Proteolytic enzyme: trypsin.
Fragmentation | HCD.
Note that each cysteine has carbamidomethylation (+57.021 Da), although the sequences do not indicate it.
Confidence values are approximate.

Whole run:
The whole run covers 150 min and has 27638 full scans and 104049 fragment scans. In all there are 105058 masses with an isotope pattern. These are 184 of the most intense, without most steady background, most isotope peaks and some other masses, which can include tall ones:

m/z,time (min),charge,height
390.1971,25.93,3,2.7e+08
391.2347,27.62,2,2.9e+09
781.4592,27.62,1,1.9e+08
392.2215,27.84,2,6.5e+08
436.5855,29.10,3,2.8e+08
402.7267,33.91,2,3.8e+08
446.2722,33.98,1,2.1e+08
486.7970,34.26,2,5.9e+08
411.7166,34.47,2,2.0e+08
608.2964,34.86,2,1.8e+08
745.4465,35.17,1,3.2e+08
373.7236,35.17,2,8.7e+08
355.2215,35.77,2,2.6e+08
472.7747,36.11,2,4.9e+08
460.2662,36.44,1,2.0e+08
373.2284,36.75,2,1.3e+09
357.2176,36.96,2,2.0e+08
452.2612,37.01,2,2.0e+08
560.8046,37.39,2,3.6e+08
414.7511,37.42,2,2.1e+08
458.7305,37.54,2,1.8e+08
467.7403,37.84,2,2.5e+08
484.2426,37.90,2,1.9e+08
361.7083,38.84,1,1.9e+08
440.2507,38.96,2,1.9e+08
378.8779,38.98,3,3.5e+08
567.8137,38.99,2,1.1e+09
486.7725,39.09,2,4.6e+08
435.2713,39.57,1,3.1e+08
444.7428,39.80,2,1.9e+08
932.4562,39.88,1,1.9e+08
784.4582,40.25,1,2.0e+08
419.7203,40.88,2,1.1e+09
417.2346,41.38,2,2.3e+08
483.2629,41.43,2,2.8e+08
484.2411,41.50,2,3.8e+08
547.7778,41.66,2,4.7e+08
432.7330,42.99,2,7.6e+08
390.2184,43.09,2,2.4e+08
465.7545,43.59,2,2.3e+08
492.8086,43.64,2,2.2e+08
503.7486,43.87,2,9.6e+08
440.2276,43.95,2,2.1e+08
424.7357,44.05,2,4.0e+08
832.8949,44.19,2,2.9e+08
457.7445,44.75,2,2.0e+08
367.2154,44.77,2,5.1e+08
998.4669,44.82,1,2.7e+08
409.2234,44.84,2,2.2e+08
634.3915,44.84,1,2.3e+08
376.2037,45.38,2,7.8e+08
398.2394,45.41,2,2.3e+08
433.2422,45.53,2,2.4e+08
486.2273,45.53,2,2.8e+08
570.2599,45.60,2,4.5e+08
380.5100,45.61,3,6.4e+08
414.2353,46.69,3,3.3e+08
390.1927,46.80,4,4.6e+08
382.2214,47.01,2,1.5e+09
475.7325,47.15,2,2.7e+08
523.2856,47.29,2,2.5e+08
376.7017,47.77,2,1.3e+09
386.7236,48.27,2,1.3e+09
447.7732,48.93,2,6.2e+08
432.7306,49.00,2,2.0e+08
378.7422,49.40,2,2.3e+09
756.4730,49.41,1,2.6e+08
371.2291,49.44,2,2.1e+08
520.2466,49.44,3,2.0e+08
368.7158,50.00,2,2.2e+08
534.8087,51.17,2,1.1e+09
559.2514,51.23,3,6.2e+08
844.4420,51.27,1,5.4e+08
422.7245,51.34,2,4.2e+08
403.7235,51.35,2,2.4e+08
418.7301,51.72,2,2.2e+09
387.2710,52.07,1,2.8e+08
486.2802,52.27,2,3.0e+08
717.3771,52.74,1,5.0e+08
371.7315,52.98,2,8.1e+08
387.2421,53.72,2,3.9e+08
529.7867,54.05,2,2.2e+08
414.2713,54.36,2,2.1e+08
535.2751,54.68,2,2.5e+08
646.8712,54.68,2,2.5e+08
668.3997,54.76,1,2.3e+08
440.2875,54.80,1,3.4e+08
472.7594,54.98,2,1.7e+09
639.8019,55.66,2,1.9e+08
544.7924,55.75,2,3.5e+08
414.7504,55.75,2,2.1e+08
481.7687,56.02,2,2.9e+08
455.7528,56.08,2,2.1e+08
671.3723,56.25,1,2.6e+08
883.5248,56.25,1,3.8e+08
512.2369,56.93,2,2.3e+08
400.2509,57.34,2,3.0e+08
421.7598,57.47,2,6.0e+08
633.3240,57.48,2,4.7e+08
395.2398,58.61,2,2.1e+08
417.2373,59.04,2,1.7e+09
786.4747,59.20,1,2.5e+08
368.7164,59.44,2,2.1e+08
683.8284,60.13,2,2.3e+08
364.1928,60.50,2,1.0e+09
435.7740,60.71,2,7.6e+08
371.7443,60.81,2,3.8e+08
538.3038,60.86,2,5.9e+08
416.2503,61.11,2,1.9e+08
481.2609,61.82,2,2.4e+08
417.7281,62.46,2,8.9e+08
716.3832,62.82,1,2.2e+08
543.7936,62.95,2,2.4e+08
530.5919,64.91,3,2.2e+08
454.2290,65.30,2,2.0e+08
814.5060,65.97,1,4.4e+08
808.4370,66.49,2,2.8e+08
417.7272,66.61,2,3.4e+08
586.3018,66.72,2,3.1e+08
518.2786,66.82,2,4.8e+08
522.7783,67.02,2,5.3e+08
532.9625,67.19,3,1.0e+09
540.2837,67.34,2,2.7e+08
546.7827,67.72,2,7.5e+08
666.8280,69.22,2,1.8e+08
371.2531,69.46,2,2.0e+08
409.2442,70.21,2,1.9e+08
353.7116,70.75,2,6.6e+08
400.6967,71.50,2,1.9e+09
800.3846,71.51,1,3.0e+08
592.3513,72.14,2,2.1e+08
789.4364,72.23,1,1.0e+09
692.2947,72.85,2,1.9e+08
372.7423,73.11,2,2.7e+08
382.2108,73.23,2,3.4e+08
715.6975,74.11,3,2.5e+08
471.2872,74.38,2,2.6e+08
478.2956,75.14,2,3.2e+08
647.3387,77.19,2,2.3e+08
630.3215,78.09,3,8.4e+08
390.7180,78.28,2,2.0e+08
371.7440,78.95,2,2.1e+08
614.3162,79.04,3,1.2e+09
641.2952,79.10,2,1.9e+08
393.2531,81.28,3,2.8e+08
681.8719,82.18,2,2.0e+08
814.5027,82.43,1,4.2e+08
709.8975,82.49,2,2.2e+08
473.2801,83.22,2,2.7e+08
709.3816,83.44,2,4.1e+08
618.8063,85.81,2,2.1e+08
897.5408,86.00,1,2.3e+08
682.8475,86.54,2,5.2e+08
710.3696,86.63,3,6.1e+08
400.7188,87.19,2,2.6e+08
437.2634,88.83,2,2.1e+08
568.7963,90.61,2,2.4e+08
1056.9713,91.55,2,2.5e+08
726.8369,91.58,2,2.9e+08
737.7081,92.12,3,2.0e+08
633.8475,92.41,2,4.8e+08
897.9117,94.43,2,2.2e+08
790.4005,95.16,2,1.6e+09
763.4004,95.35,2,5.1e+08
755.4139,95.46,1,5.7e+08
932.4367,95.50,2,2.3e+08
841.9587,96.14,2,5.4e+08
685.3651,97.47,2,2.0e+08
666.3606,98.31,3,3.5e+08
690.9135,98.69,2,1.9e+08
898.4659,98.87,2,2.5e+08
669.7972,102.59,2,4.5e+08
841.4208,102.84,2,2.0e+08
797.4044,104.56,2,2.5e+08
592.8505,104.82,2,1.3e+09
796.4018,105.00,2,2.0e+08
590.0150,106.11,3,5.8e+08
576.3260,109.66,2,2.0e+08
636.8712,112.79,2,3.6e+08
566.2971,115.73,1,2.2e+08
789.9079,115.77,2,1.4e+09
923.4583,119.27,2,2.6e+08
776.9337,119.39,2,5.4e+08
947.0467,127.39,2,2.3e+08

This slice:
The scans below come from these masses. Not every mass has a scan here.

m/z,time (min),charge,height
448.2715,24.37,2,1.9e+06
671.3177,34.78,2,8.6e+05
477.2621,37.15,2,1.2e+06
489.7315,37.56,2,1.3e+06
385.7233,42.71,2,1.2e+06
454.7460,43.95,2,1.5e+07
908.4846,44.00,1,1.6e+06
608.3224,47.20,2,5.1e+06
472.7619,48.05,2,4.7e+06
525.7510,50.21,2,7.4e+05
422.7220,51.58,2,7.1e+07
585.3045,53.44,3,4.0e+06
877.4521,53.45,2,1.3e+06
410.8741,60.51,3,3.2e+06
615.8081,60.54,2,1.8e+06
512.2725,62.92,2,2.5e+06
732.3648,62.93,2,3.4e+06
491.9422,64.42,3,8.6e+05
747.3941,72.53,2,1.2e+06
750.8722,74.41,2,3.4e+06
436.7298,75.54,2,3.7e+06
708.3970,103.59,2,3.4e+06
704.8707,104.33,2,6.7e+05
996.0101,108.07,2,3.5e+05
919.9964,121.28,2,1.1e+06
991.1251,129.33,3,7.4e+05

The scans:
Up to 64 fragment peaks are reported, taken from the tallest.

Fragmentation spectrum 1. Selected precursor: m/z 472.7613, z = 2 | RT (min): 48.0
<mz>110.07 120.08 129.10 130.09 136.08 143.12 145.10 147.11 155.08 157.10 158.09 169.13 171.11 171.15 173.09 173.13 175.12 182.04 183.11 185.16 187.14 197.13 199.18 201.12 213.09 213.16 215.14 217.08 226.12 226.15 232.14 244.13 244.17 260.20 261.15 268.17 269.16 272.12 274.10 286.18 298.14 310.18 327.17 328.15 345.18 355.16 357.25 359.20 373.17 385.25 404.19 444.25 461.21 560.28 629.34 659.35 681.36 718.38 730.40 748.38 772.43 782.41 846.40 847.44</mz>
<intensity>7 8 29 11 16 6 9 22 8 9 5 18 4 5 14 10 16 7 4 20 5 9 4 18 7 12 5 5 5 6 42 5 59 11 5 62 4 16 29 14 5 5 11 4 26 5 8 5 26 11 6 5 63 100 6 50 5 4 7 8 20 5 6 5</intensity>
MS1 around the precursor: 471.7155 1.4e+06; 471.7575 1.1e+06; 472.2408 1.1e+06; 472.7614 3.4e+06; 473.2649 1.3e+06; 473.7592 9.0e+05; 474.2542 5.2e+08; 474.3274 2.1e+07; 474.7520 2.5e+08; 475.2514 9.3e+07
Leading candidate: ATLVVGGDGR
Confidence: almost certain, 99%
Peak identities:
int(VG-CO)	129.10
a2	145.10
b2-H2O	155.08
int(VG)	157.10
y1-NH3	158.09
b2	173.09
y1	175.12
int(LV-CO)	185.16
int(TL-CO)	187.14
int(TL-H2O)	197.13
int(LV)	213.16
int(TL)	215.14
y2	232.14
b3-H2O	268.17
b3	286.18
a4	357.25
b4	385.25
y4	404.19
y5	461.21
y6	560.28
y7	659.35
y8	772.43

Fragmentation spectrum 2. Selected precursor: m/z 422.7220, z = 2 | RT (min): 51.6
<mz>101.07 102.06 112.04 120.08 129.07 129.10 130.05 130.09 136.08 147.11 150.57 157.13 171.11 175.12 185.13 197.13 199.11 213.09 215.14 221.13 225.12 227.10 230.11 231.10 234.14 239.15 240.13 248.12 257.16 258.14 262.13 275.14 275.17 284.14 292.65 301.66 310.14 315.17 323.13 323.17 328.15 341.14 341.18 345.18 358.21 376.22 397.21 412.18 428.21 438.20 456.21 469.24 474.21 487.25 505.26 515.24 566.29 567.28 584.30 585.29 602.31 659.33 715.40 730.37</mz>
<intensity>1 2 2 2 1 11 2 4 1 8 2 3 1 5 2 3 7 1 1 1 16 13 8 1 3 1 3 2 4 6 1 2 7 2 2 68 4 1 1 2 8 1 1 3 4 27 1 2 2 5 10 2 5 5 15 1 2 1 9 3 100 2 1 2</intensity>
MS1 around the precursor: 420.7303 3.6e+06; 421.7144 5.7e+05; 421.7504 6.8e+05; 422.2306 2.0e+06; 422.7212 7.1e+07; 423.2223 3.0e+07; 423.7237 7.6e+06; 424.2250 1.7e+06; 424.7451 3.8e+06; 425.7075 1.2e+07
Leading candidate: (ac)-SIPETQK
Confidence: highly likely, 95%
Peak identities:
imm Q	101.07
a1	102.06
y1-H2O	129.10
b1	130.05
y1-NH3	130.09
y1	147.11
int(PE-CO)	199.11
int(ET-H2O)	213.09
a2	215.14
b2-H2O	225.12
int(PE)	227.10
int(TQ)	230.11
int(ET)	231.10
y2-H2O	257.16
y2-NH3	258.14
y2	275.17
y5-H2O++	292.65
y5++	301.66
int(PET-H2O)	310.14
int(PET)	328.15
y6++	358.21
y3	376.22
int(PETQ)	456.21
y4-H2O	487.25
y4	505.26
y5-H2O	584.30
y5	602.31
y6	715.40

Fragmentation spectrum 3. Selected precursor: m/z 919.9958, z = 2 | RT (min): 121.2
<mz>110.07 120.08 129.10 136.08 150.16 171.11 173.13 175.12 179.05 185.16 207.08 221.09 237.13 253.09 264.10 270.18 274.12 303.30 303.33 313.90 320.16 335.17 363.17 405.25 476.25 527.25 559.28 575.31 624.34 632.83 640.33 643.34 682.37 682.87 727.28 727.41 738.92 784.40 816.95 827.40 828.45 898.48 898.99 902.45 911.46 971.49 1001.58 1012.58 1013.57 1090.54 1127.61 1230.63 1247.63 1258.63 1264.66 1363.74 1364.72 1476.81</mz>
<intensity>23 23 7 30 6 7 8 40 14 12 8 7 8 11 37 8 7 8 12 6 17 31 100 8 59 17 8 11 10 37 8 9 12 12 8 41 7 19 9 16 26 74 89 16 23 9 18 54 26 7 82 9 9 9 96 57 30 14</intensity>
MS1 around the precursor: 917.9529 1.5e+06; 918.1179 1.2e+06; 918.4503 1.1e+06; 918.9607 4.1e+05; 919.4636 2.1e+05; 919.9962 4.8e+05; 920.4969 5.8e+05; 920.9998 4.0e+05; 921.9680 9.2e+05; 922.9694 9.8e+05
Leading candidate: (carb)-YGVIVHDIATPNLIDR
Confidence: highly likely, 90%
Peak identities:
imm H	110.07
imm Y	136.08
y1	175.12
b1	207.08
int(VH)	237.13
int(HD)	253.09
b2	264.10
int(GVI)	270.18
a3	335.17
b3	363.17
b4	476.25
b5	575.31
y11++	632.83
y12++	682.37
y6	727.41
y13++	738.92
y15++	816.95
b7	827.40
y7	828.45
precursor-NH3++	911.46
y9	1012.58
y10	1127.61
y11-NH3	1247.63
y11	1264.66
y12	1363.74
y13	1476.81

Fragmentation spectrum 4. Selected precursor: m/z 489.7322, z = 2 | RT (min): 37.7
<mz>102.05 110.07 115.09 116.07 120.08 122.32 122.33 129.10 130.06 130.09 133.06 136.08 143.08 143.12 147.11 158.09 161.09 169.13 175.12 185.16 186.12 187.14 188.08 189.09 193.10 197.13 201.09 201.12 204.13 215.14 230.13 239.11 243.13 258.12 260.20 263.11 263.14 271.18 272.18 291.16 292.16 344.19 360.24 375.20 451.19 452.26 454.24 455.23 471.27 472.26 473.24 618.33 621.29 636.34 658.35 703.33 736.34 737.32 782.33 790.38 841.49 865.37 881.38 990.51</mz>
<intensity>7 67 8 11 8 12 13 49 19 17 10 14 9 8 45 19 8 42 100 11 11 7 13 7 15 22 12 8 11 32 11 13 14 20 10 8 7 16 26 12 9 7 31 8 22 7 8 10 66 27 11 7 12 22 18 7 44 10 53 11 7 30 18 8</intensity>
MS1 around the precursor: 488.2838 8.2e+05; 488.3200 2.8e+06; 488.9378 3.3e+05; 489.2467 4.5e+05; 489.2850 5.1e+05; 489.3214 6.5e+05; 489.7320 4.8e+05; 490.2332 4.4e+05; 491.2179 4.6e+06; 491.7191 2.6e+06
Leading candidate: IEDGICSGK
Confidence: almost certain, 99%
Peak identities:
imm E	102.05
y1-H2O	129.10
y1-NH3	130.09
y1	147.11
y2-H2O	186.12
y2	204.13
a2	215.14
b2	243.13
y3	291.16
y4	451.19
y6	621.29
y7	736.34
y8	865.37

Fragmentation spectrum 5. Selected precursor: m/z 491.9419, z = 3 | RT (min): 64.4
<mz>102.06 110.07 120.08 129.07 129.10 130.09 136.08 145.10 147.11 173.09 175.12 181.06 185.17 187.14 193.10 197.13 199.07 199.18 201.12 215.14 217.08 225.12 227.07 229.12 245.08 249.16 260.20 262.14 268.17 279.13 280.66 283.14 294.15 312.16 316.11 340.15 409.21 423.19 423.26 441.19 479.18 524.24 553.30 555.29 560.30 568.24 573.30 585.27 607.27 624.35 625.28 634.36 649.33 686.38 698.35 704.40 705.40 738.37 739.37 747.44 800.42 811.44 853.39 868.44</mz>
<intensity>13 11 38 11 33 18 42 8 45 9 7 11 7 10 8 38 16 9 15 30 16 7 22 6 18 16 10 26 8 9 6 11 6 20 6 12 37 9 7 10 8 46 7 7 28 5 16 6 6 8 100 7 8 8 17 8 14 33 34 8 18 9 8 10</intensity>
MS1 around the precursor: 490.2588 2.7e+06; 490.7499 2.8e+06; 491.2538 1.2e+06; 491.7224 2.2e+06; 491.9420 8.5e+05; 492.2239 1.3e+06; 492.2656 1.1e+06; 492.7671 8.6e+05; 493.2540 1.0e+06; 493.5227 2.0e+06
Leading candidate: RLDTSINLPTNTK at M+1
Confidence: more likely than not, 80%
Close rivals: other, less likely, 20%
Peak identities:
y1-H2O	129.10
y1-NH3	130.09
y1	147.11
y3-NH3++	173.09
y5++	280.66
b5-H2O	555.29
y5	560.30
b5	573.30
b6	686.38
b7	800.42

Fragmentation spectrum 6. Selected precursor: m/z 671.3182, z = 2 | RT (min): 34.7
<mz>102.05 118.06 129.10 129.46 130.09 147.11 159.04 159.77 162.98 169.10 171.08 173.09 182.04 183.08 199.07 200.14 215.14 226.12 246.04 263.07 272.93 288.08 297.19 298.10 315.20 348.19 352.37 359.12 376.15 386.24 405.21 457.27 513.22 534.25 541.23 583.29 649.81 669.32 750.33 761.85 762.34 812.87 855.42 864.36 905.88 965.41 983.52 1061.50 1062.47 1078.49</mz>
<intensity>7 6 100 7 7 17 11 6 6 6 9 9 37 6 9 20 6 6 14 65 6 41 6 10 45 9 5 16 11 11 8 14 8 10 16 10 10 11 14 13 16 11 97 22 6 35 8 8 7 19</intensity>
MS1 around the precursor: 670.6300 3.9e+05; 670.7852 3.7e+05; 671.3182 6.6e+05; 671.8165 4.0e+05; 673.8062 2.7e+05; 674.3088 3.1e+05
Leading candidate: (carb)-DEAKPADDAAPAK
Confidence: highly likely, 90%
Peak identities:
imm E	102.05
y1-H2O	129.10
y1-NH3	130.09
y1	147.11
b1	159.04
y2-H2O	200.14
b2	288.08
y3-H2O	297.19
y3	315.20
b3	359.12
y4	386.24
y5	457.27
y12-H2O++	583.29
y7-H2O	669.32
y9	855.42
y10	983.52

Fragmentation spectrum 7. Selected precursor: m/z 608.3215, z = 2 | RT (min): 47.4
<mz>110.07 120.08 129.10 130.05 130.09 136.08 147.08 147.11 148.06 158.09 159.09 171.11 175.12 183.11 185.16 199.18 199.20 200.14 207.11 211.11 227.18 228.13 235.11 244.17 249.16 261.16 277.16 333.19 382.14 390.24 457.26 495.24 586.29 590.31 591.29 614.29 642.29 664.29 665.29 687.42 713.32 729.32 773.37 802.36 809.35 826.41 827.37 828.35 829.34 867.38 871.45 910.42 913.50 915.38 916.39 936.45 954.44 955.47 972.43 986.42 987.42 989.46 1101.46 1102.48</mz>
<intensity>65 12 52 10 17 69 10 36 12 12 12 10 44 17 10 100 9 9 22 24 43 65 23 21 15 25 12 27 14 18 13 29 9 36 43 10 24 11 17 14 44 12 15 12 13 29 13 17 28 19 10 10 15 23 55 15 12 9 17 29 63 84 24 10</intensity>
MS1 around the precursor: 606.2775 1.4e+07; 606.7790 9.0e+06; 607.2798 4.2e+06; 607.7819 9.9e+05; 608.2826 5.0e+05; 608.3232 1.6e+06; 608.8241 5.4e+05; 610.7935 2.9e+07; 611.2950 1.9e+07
Leading candidate: IIYLAHEDNK
Confidence: almost certain, 99%
Peak identities:
imm H	110.07
y1-H2O	129.10
y1-NH3	130.09
imm Y	136.08
y1	147.11
a2	199.18
b2	227.18
y2	261.16
int(HED)	382.14
b3	390.24
y8++	495.24
y5	642.29
y6	713.32
y7	826.41
y8-NH3	972.43
y8	989.46

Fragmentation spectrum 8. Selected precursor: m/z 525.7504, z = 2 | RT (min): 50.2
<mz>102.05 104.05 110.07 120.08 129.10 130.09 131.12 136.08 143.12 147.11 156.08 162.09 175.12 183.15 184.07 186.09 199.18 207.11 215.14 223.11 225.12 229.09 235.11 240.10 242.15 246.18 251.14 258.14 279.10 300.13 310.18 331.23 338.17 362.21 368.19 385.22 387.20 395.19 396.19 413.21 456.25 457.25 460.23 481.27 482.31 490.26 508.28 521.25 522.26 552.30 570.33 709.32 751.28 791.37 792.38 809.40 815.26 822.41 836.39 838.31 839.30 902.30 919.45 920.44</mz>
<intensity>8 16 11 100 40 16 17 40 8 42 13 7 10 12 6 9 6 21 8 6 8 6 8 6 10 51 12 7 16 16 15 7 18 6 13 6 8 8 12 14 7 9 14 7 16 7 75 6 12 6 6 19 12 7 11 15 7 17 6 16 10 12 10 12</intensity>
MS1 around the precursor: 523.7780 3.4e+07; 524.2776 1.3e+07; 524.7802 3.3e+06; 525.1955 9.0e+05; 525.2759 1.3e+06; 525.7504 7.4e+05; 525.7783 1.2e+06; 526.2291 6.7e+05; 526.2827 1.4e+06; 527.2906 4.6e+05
Leading candidate: MPISEVCSK
Confidence: highly likely, 90%
Peak identities:
imm E	102.05
imm M	104.05
y1-H2O	129.10
y1-NH3	130.09
y1	147.11
y8++	460.23
y6	709.32
y7	822.41
y8	919.45

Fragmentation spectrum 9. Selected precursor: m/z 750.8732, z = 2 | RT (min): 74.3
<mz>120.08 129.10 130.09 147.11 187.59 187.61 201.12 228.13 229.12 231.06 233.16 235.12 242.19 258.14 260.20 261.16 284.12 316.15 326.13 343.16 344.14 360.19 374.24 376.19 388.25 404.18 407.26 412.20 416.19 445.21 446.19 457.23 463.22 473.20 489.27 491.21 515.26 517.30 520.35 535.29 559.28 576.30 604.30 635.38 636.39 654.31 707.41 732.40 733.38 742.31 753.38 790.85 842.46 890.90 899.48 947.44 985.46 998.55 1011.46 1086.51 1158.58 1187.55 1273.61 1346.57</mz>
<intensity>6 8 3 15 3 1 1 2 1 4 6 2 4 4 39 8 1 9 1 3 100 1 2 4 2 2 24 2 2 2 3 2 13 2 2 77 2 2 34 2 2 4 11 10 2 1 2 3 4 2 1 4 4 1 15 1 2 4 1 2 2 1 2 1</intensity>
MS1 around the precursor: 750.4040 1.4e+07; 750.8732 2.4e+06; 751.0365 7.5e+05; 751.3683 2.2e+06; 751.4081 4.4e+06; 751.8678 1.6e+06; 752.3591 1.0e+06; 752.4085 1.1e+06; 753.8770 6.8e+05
Leading candidate: LNDCVGPEVEAAVK
Confidence: highly likely, 90%
Peak identities:
y1-H2O	129.10
y1-NH3	130.09
y1	147.11
b2	228.13
b3-NH3	326.13
b3	343.16
y4	388.25
y5	517.30
y8	842.46
y9	899.48
y10	998.55
y11	1158.58
y12	1273.61

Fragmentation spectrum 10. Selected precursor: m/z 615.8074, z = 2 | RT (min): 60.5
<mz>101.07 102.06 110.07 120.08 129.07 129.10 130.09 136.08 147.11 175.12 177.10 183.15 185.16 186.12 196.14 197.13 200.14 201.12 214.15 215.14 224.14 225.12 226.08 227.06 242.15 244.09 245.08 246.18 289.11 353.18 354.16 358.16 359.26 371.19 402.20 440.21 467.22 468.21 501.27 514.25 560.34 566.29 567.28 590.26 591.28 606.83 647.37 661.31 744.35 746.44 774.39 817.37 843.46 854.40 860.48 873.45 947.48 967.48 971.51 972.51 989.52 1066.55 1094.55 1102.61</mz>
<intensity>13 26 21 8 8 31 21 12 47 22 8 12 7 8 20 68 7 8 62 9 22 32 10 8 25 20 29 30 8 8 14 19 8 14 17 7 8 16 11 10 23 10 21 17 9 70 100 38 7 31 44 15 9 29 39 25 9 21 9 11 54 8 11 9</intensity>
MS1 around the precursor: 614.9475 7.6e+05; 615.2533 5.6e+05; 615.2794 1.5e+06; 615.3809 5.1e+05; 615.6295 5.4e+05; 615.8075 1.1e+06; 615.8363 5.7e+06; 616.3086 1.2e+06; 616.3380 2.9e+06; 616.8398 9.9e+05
Leading candidate: EDIVLAYHDR
Confidence: almost certain, 99%
Peak identities:
a1	102.06
imm H	110.07
imm Y	136.08
y1	175.12
b2-H2O	227.06
b2	245.08
b3	358.16
y4	590.26
y5	661.31
y6	774.39
y7	873.45

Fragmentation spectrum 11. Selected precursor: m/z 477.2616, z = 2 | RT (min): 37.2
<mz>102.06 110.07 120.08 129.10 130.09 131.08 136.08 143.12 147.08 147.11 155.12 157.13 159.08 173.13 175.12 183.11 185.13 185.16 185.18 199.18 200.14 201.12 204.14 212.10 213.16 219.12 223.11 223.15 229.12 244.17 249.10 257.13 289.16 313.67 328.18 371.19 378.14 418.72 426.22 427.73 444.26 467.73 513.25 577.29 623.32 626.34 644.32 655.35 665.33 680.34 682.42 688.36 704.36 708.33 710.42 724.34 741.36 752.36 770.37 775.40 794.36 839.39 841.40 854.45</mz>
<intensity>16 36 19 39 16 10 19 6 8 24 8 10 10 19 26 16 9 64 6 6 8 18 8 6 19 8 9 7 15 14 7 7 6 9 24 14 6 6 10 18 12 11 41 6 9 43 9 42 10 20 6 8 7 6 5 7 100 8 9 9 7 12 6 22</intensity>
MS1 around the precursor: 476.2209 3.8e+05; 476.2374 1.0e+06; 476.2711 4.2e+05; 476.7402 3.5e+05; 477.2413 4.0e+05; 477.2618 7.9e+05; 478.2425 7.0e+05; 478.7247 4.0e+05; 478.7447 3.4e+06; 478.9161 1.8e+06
Leading candidate: VLDLSHNR
Confidence: almost certain, 99%
Peak identities:
imm H	110.07
int(LS-CO)	173.13
y1	175.12
int(LS-H2O)	183.11
a2	185.16
int(LS)	201.12
b2	213.16
int(LD)	229.12
y4++	257.13
y2	289.16
y5++	313.67
b3	328.18
y6++	371.19
y7-H2O++	418.72
y3	426.22
y7++	427.73
y4	513.25
y5	626.34
y6-NH3	724.34
y6	741.36
y7	854.45

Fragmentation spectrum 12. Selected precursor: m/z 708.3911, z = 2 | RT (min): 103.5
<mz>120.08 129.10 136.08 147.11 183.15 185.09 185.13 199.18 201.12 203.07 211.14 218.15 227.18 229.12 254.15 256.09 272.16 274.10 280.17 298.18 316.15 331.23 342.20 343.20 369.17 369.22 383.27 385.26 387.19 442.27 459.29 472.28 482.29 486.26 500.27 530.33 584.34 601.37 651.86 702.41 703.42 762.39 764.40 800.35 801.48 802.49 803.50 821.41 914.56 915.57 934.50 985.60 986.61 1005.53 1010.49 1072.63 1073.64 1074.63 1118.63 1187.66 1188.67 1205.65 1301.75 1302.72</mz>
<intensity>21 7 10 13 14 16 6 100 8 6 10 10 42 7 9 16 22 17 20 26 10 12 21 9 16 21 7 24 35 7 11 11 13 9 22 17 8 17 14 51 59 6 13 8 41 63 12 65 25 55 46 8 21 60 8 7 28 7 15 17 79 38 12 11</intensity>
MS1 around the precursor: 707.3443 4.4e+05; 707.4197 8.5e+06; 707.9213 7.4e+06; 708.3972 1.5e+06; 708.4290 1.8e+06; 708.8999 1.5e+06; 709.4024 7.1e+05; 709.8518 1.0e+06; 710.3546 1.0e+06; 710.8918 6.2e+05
Leading candidate: IPSIALGTYDIPR
Confidence: highly likely, 90%
Peak identities:
imm Y	136.08
a2	183.15
b2	211.14
b3-H2O	280.17
b3	298.18
y3	385.26
b5	482.29
y12++	651.86
y6	764.40
y7	821.41
y8	934.50
y9	1005.53
y10	1118.63
y11	1205.65
y12	1302.72

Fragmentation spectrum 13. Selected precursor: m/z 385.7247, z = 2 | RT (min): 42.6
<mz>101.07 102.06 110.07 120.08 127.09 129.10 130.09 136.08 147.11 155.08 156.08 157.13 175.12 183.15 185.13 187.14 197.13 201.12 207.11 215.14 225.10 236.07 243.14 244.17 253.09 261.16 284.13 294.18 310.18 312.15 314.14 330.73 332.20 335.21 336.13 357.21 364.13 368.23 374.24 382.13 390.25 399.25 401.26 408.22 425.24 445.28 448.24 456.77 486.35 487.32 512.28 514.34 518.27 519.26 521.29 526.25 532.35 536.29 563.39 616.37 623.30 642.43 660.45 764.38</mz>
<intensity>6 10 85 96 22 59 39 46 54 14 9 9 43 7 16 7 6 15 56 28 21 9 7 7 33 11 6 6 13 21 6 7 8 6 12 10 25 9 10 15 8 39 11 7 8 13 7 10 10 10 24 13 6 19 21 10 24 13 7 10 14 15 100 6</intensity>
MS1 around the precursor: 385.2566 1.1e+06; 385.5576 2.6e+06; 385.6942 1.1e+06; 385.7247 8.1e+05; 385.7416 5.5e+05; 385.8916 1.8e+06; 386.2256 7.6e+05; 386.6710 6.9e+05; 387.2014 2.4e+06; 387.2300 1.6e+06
Leading candidate: GPELLNK
Confidence: highly likely, 85%
Close rivals: GPEILNK, less likely, 10%
The I/L forms fit the peaks equally well.
Peak identities (first sequence):
imm E	102.06
a2	127.09
y1-H2O	129.10
y1-NH3	130.09
y1	147.11
b2	155.08
y4++	244.17
y2	261.16
b3	284.13
y6++	357.21
y3	374.24
y4	487.32
y5	616.37

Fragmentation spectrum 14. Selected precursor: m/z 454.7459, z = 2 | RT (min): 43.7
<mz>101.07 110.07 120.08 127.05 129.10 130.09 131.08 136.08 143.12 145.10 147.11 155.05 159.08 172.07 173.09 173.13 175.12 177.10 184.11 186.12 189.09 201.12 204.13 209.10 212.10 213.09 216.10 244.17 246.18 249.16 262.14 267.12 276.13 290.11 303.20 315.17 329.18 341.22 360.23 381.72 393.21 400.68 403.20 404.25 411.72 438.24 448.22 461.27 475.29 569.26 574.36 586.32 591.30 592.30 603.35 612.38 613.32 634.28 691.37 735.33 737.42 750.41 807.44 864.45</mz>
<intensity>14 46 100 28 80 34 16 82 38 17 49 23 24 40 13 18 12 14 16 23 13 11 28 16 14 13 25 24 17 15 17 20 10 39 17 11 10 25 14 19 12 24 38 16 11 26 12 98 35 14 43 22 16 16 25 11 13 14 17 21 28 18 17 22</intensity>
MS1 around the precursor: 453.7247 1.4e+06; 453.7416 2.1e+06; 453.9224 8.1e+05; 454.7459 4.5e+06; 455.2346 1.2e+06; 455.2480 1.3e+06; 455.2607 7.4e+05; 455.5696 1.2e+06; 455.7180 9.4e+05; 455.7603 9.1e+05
Leading candidate: TGFQATVGK
Confidence: almost certain, 99%
Peak identities:
imm Q	101.07
imm F	120.08
y1-H2O	129.10
y1-NH3	130.09
a2	131.08
y1	147.11
b2	159.08
y2-H2O	186.12
y2	204.13
y3	303.20
int(ATVG)	329.18
y4	404.25
int(FQAT)	448.22
y5	475.29
y6-NH3	586.32
y6	603.35
y7	750.41
y8	807.44

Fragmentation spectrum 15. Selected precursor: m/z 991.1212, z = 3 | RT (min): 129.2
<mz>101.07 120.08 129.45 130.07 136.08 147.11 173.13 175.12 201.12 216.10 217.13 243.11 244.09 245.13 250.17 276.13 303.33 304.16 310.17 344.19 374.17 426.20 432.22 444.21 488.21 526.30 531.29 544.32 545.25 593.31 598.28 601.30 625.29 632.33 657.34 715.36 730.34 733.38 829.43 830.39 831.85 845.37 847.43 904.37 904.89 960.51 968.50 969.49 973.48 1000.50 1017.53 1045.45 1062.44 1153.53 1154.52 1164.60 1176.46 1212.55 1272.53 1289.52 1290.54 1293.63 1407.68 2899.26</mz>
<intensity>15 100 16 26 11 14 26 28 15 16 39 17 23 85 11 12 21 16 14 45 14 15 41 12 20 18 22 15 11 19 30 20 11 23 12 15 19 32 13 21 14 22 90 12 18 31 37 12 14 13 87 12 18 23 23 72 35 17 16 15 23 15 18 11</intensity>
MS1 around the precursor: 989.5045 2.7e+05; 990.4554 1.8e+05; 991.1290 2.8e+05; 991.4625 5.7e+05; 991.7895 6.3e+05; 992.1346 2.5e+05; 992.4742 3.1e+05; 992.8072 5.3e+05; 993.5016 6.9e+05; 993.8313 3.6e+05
Leading candidate: PFENLEDTDDLFQNEFGINTTVQER
Confidence: almost certain, 99%
Peak identities:
imm Q	101.07
imm F	120.08
int(TV-CO)	173.13
y1	175.12
int(TV)	201.12
int(NT)	216.10
a2	217.13
int(QN)	243.11
int(EN)	244.09
b2	245.13
int(FQ)	276.13
y2	304.16
b3	374.17
y3	432.22
b4	488.21
y4	531.29
b5	601.30
y5	632.33
y6-H2O	715.36
b6	730.34
y6	733.38
y7-NH3	830.39
b7	845.37
y7	847.43
y8	960.51
y9-NH3	1000.50
y9	1017.53
y10	1164.60
b10	1176.46
b11-NH3	1272.53
y11	1293.63
y12	1407.68

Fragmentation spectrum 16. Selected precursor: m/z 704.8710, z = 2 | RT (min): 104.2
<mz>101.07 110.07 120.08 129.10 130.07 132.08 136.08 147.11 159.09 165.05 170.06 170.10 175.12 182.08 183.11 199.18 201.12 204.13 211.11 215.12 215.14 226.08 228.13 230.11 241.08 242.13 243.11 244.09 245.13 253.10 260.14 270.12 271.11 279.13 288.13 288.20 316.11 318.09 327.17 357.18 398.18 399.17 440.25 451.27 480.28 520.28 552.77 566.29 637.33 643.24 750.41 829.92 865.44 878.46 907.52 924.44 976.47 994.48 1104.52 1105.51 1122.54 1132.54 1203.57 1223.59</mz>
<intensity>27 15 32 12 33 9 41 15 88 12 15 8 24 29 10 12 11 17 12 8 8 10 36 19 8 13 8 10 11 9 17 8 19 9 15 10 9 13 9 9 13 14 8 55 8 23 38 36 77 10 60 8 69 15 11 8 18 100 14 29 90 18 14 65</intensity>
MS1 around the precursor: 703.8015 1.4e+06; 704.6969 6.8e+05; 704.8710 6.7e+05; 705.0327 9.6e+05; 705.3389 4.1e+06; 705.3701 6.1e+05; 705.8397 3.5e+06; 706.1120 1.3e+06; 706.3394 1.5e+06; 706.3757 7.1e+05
Leading candidate: SDDALTNLVYIGK
Confidence: highly likely, 90%
Peak identities:
y1-H2O	129.10
imm Y	136.08
y1	147.11
y2	204.13
b3	318.09
y4	480.28
y8	907.52
Probable co-eluting peptide: WTQEDLADYLR, 2+, precursor 705.34. Ions: y1 175.12, b2 288.13, y2 288.20, y3 451.27, y4 566.29, y5 637.33, y6 750.41, y7 865.44, y8 994.48, y9 1122.54, y10 1223.59

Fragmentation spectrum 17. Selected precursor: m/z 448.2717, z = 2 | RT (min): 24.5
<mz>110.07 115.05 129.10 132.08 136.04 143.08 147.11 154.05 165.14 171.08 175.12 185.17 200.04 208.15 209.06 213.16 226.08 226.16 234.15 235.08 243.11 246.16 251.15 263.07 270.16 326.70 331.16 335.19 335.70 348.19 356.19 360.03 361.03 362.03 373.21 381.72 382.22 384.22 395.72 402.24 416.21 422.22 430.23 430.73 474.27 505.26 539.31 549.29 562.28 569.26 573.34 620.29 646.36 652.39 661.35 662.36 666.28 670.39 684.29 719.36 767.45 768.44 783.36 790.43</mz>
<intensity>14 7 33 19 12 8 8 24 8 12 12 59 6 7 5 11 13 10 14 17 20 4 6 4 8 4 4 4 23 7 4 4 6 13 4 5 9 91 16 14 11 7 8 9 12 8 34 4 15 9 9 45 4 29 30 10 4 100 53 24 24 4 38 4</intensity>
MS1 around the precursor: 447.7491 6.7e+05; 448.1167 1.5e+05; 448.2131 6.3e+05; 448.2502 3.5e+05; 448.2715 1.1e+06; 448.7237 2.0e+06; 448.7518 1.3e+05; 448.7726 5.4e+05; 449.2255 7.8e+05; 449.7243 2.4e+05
Leading candidate: KPPVTTPR
Confidence: almost certain, 99%
Peak identities:
y1	175.12
b2-H2O	208.15
b2	226.16
y6-H2O++	326.70
y6++	335.70
y3-NH3	356.19
y7++	384.22
y4	474.27
y5	573.34
y6	670.39
y7	767.45

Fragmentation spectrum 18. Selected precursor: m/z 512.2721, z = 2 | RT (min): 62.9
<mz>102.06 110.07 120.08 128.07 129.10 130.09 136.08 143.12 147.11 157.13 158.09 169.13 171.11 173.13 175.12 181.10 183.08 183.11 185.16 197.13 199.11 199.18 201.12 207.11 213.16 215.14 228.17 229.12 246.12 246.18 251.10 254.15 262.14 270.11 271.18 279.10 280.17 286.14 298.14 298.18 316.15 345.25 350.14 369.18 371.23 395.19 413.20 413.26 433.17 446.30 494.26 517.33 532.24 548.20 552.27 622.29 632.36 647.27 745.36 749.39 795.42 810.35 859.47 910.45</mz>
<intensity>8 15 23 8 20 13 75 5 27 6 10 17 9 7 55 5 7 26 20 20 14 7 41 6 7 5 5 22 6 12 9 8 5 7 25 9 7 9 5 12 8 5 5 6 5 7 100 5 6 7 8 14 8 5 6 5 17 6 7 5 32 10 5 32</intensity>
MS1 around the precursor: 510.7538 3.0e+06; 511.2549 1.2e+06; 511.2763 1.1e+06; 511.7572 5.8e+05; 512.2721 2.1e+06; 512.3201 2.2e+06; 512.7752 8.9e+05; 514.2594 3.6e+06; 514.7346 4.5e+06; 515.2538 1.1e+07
Leading candidate: LDYDATVVK
Confidence: almost certain, 99%
Peak identities:
y1-H2O	129.10
y1-NH3	130.09
imm Y	136.08
y1	147.11
a2	201.12
y4-NH3++	215.14
y2-H2O	228.17
b2	229.12
y2	246.18
y3	345.25
int(YDA)	350.14
int(ATVV)	371.23
y4	446.30
y5	517.33
y6	632.36
y7	795.42
y8	910.45

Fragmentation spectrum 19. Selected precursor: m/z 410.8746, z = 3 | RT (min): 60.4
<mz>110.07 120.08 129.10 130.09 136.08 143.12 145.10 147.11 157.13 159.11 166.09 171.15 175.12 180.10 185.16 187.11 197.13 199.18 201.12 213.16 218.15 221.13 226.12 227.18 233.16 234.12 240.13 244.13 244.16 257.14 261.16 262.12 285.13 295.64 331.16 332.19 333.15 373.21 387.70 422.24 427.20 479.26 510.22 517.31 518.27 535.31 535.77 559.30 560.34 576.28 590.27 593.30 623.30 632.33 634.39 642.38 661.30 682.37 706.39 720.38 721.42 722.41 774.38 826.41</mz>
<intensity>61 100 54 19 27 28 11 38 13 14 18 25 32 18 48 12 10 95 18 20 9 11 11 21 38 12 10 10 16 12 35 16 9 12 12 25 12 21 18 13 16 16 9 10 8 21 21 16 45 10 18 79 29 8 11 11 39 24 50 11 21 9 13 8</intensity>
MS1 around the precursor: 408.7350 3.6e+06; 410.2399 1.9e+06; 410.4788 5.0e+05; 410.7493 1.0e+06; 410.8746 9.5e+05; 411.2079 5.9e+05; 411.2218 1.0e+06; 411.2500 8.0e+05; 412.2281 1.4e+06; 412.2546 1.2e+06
The same neutral mass as scan 10, in a different charge state and at about the same time. Shared peaks include that scan's y1, y4, y5 and y6.
Leading candidate: EDIVLAYHDR
Confidence: almost certain, 99%
Peak identities:
imm H	110.07
imm Y	136.08
y1	175.12
y4++	295.64
y5++	331.16
y6++	387.70
y3	427.20
y4	590.27
y5	661.30
y6	774.38

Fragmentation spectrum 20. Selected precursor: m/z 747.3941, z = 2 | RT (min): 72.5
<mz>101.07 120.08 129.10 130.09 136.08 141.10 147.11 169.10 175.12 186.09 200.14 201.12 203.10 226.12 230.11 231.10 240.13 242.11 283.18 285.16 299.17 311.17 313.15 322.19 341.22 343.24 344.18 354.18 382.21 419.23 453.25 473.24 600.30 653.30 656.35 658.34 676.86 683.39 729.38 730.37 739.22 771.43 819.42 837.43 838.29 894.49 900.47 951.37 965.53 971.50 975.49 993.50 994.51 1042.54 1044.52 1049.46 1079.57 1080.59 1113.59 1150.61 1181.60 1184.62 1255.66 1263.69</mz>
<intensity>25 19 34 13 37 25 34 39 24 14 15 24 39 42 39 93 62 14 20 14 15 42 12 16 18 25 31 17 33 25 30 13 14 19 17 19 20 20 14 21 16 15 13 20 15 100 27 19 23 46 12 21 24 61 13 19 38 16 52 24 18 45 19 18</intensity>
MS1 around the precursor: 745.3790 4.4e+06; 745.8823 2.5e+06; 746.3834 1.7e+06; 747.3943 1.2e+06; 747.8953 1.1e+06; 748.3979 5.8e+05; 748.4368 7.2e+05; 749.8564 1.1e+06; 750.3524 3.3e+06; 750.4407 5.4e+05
Leading candidate: TELANAPAYTTTLK
Confidence: highly likely, 90%
Peak identities:
y1-H2O	129.10
y1-NH3	130.09
imm Y	136.08
y1	147.11
a2	203.10
b2	231.10
int(APA)	240.13
int(LAN)	299.17
y3-H2O	343.24
b3	344.18
int(ANAP)	354.18
b6	600.30
y8	894.49
y9	965.53
y10	1079.57
y11	1150.61
y12	1263.69

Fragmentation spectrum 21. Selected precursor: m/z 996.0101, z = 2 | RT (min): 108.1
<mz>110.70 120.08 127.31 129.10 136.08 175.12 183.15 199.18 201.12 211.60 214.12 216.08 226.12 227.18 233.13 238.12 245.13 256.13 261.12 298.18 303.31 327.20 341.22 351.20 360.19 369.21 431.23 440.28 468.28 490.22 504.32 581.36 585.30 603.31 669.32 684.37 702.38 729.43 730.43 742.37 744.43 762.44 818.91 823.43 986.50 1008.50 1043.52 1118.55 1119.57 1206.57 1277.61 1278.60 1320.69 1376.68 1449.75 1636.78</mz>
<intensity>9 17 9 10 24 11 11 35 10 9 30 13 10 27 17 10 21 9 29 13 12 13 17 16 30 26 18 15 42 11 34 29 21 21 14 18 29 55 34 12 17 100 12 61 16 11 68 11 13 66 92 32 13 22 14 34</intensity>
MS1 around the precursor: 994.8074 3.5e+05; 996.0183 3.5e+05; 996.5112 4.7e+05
Leading candidate: VNLSQEALQ(deam)YDPQPFLK
Confidence: about even, 45%
Close rivals: VNLSQEALQYDPQ(deam)PFLK, less likely, 15%; other, about even, 40%
These differ only in where the modification sits.
Peak identities (first sequence):
imm F	120.08
y1-H2O	129.10
imm Y	136.08
b2	214.12
b3	327.20
y4	504.32
y6	729.43
b7	742.37
y9-H2O	1118.55
y11	1320.69
y12	1449.75

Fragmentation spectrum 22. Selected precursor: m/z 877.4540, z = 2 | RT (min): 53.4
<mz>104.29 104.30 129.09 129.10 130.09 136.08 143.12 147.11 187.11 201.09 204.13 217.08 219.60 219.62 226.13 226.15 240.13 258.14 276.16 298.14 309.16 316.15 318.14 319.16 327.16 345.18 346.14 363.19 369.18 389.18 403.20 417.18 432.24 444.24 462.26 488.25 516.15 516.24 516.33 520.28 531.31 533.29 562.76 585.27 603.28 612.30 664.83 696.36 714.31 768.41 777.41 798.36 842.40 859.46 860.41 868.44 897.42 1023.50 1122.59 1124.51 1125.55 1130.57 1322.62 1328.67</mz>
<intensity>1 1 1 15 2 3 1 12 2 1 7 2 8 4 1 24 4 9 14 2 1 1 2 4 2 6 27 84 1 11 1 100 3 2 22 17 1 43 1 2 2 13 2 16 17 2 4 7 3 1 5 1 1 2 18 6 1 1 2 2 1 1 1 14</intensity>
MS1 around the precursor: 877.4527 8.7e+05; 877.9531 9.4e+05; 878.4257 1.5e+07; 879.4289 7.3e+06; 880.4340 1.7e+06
Leading candidate: EAPKPTGEANEVVIDGK
Confidence: highly likely, 90%
Peak identities:
y1-H2O	129.10
y1-NH3	130.09
y1	147.11
y2-NH3	187.11
b2	201.09
y2	204.13
b3	298.14
y3	319.16
y4	432.24
y5	531.31
b11++	562.76
b12++	612.30
y13++	664.83
y15-H2O++	768.41
y15++	777.41
precursor-H2O++	868.44
y11	1130.57
y13	1328.67

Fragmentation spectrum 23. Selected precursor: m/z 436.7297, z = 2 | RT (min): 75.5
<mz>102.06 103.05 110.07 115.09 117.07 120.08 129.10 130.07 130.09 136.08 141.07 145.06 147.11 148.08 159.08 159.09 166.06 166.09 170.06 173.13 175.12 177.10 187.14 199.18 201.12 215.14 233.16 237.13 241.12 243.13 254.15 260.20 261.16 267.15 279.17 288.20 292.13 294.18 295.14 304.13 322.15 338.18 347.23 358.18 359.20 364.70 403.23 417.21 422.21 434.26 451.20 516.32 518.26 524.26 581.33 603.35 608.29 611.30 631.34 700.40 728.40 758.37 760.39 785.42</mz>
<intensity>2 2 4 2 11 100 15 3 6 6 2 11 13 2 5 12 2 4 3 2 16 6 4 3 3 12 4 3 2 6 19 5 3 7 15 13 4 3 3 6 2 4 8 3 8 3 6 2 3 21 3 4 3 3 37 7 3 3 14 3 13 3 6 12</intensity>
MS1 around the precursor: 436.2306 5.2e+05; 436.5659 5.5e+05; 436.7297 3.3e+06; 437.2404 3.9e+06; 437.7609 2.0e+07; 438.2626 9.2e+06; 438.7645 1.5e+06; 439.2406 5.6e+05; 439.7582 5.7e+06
Leading candidate: SGFFSSLK
Confidence: almost certain, 99%
Peak identities:
a2	117.07
imm F	120.08
y1-H2O	129.10
y1-NH3	130.09
b2	145.06
y1	147.11
int(SL-CO)	173.13
int(SL)	201.12
y2	260.20
int(FF-CO)	267.15
b3	292.13
int(FF)	295.14
y3	347.23
y6++	364.70
y4	434.26
y5	581.33
y6	728.40
y7	785.42

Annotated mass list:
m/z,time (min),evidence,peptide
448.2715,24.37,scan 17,KPPVTTPR
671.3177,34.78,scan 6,(carb)-DEAKPADDAAPAK
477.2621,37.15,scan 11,VLDLSHNR
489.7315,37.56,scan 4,IEDGICSGK
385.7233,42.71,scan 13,GPELLNK
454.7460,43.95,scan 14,TGFQATVGK
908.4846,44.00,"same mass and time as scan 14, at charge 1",TGFQATVGK
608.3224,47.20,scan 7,IIYLAHEDNK
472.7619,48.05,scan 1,ATLVVGGDGR
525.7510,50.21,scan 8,MPISEVCSK
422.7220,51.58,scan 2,(ac)-SIPETQK
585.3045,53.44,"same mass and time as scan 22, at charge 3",EAPKPTGEANEVVIDGK
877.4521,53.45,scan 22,EAPKPTGEANEVVIDGK
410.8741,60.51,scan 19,EDIVLAYHDR
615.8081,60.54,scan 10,EDIVLAYHDR
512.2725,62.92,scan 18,LDYDATVVK
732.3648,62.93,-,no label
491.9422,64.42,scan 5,RLDTSINLPTNTK at M+1 (uncertain)
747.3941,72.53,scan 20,TELANAPAYTTTLK
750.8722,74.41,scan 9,LNDCVGPEVEAAVK
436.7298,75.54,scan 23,SGFFSSLK
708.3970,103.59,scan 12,IPSIALGTYDIPR
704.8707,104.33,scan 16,SDDALTNLVYIGK
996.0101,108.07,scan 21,VNLSQEALQ(deam)YDPQPFLK (only a guess)
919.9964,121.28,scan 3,(carb)-YGVIVHDIATPNLIDR
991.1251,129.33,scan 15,PFENLEDTDDLFQNEFGINTTVQER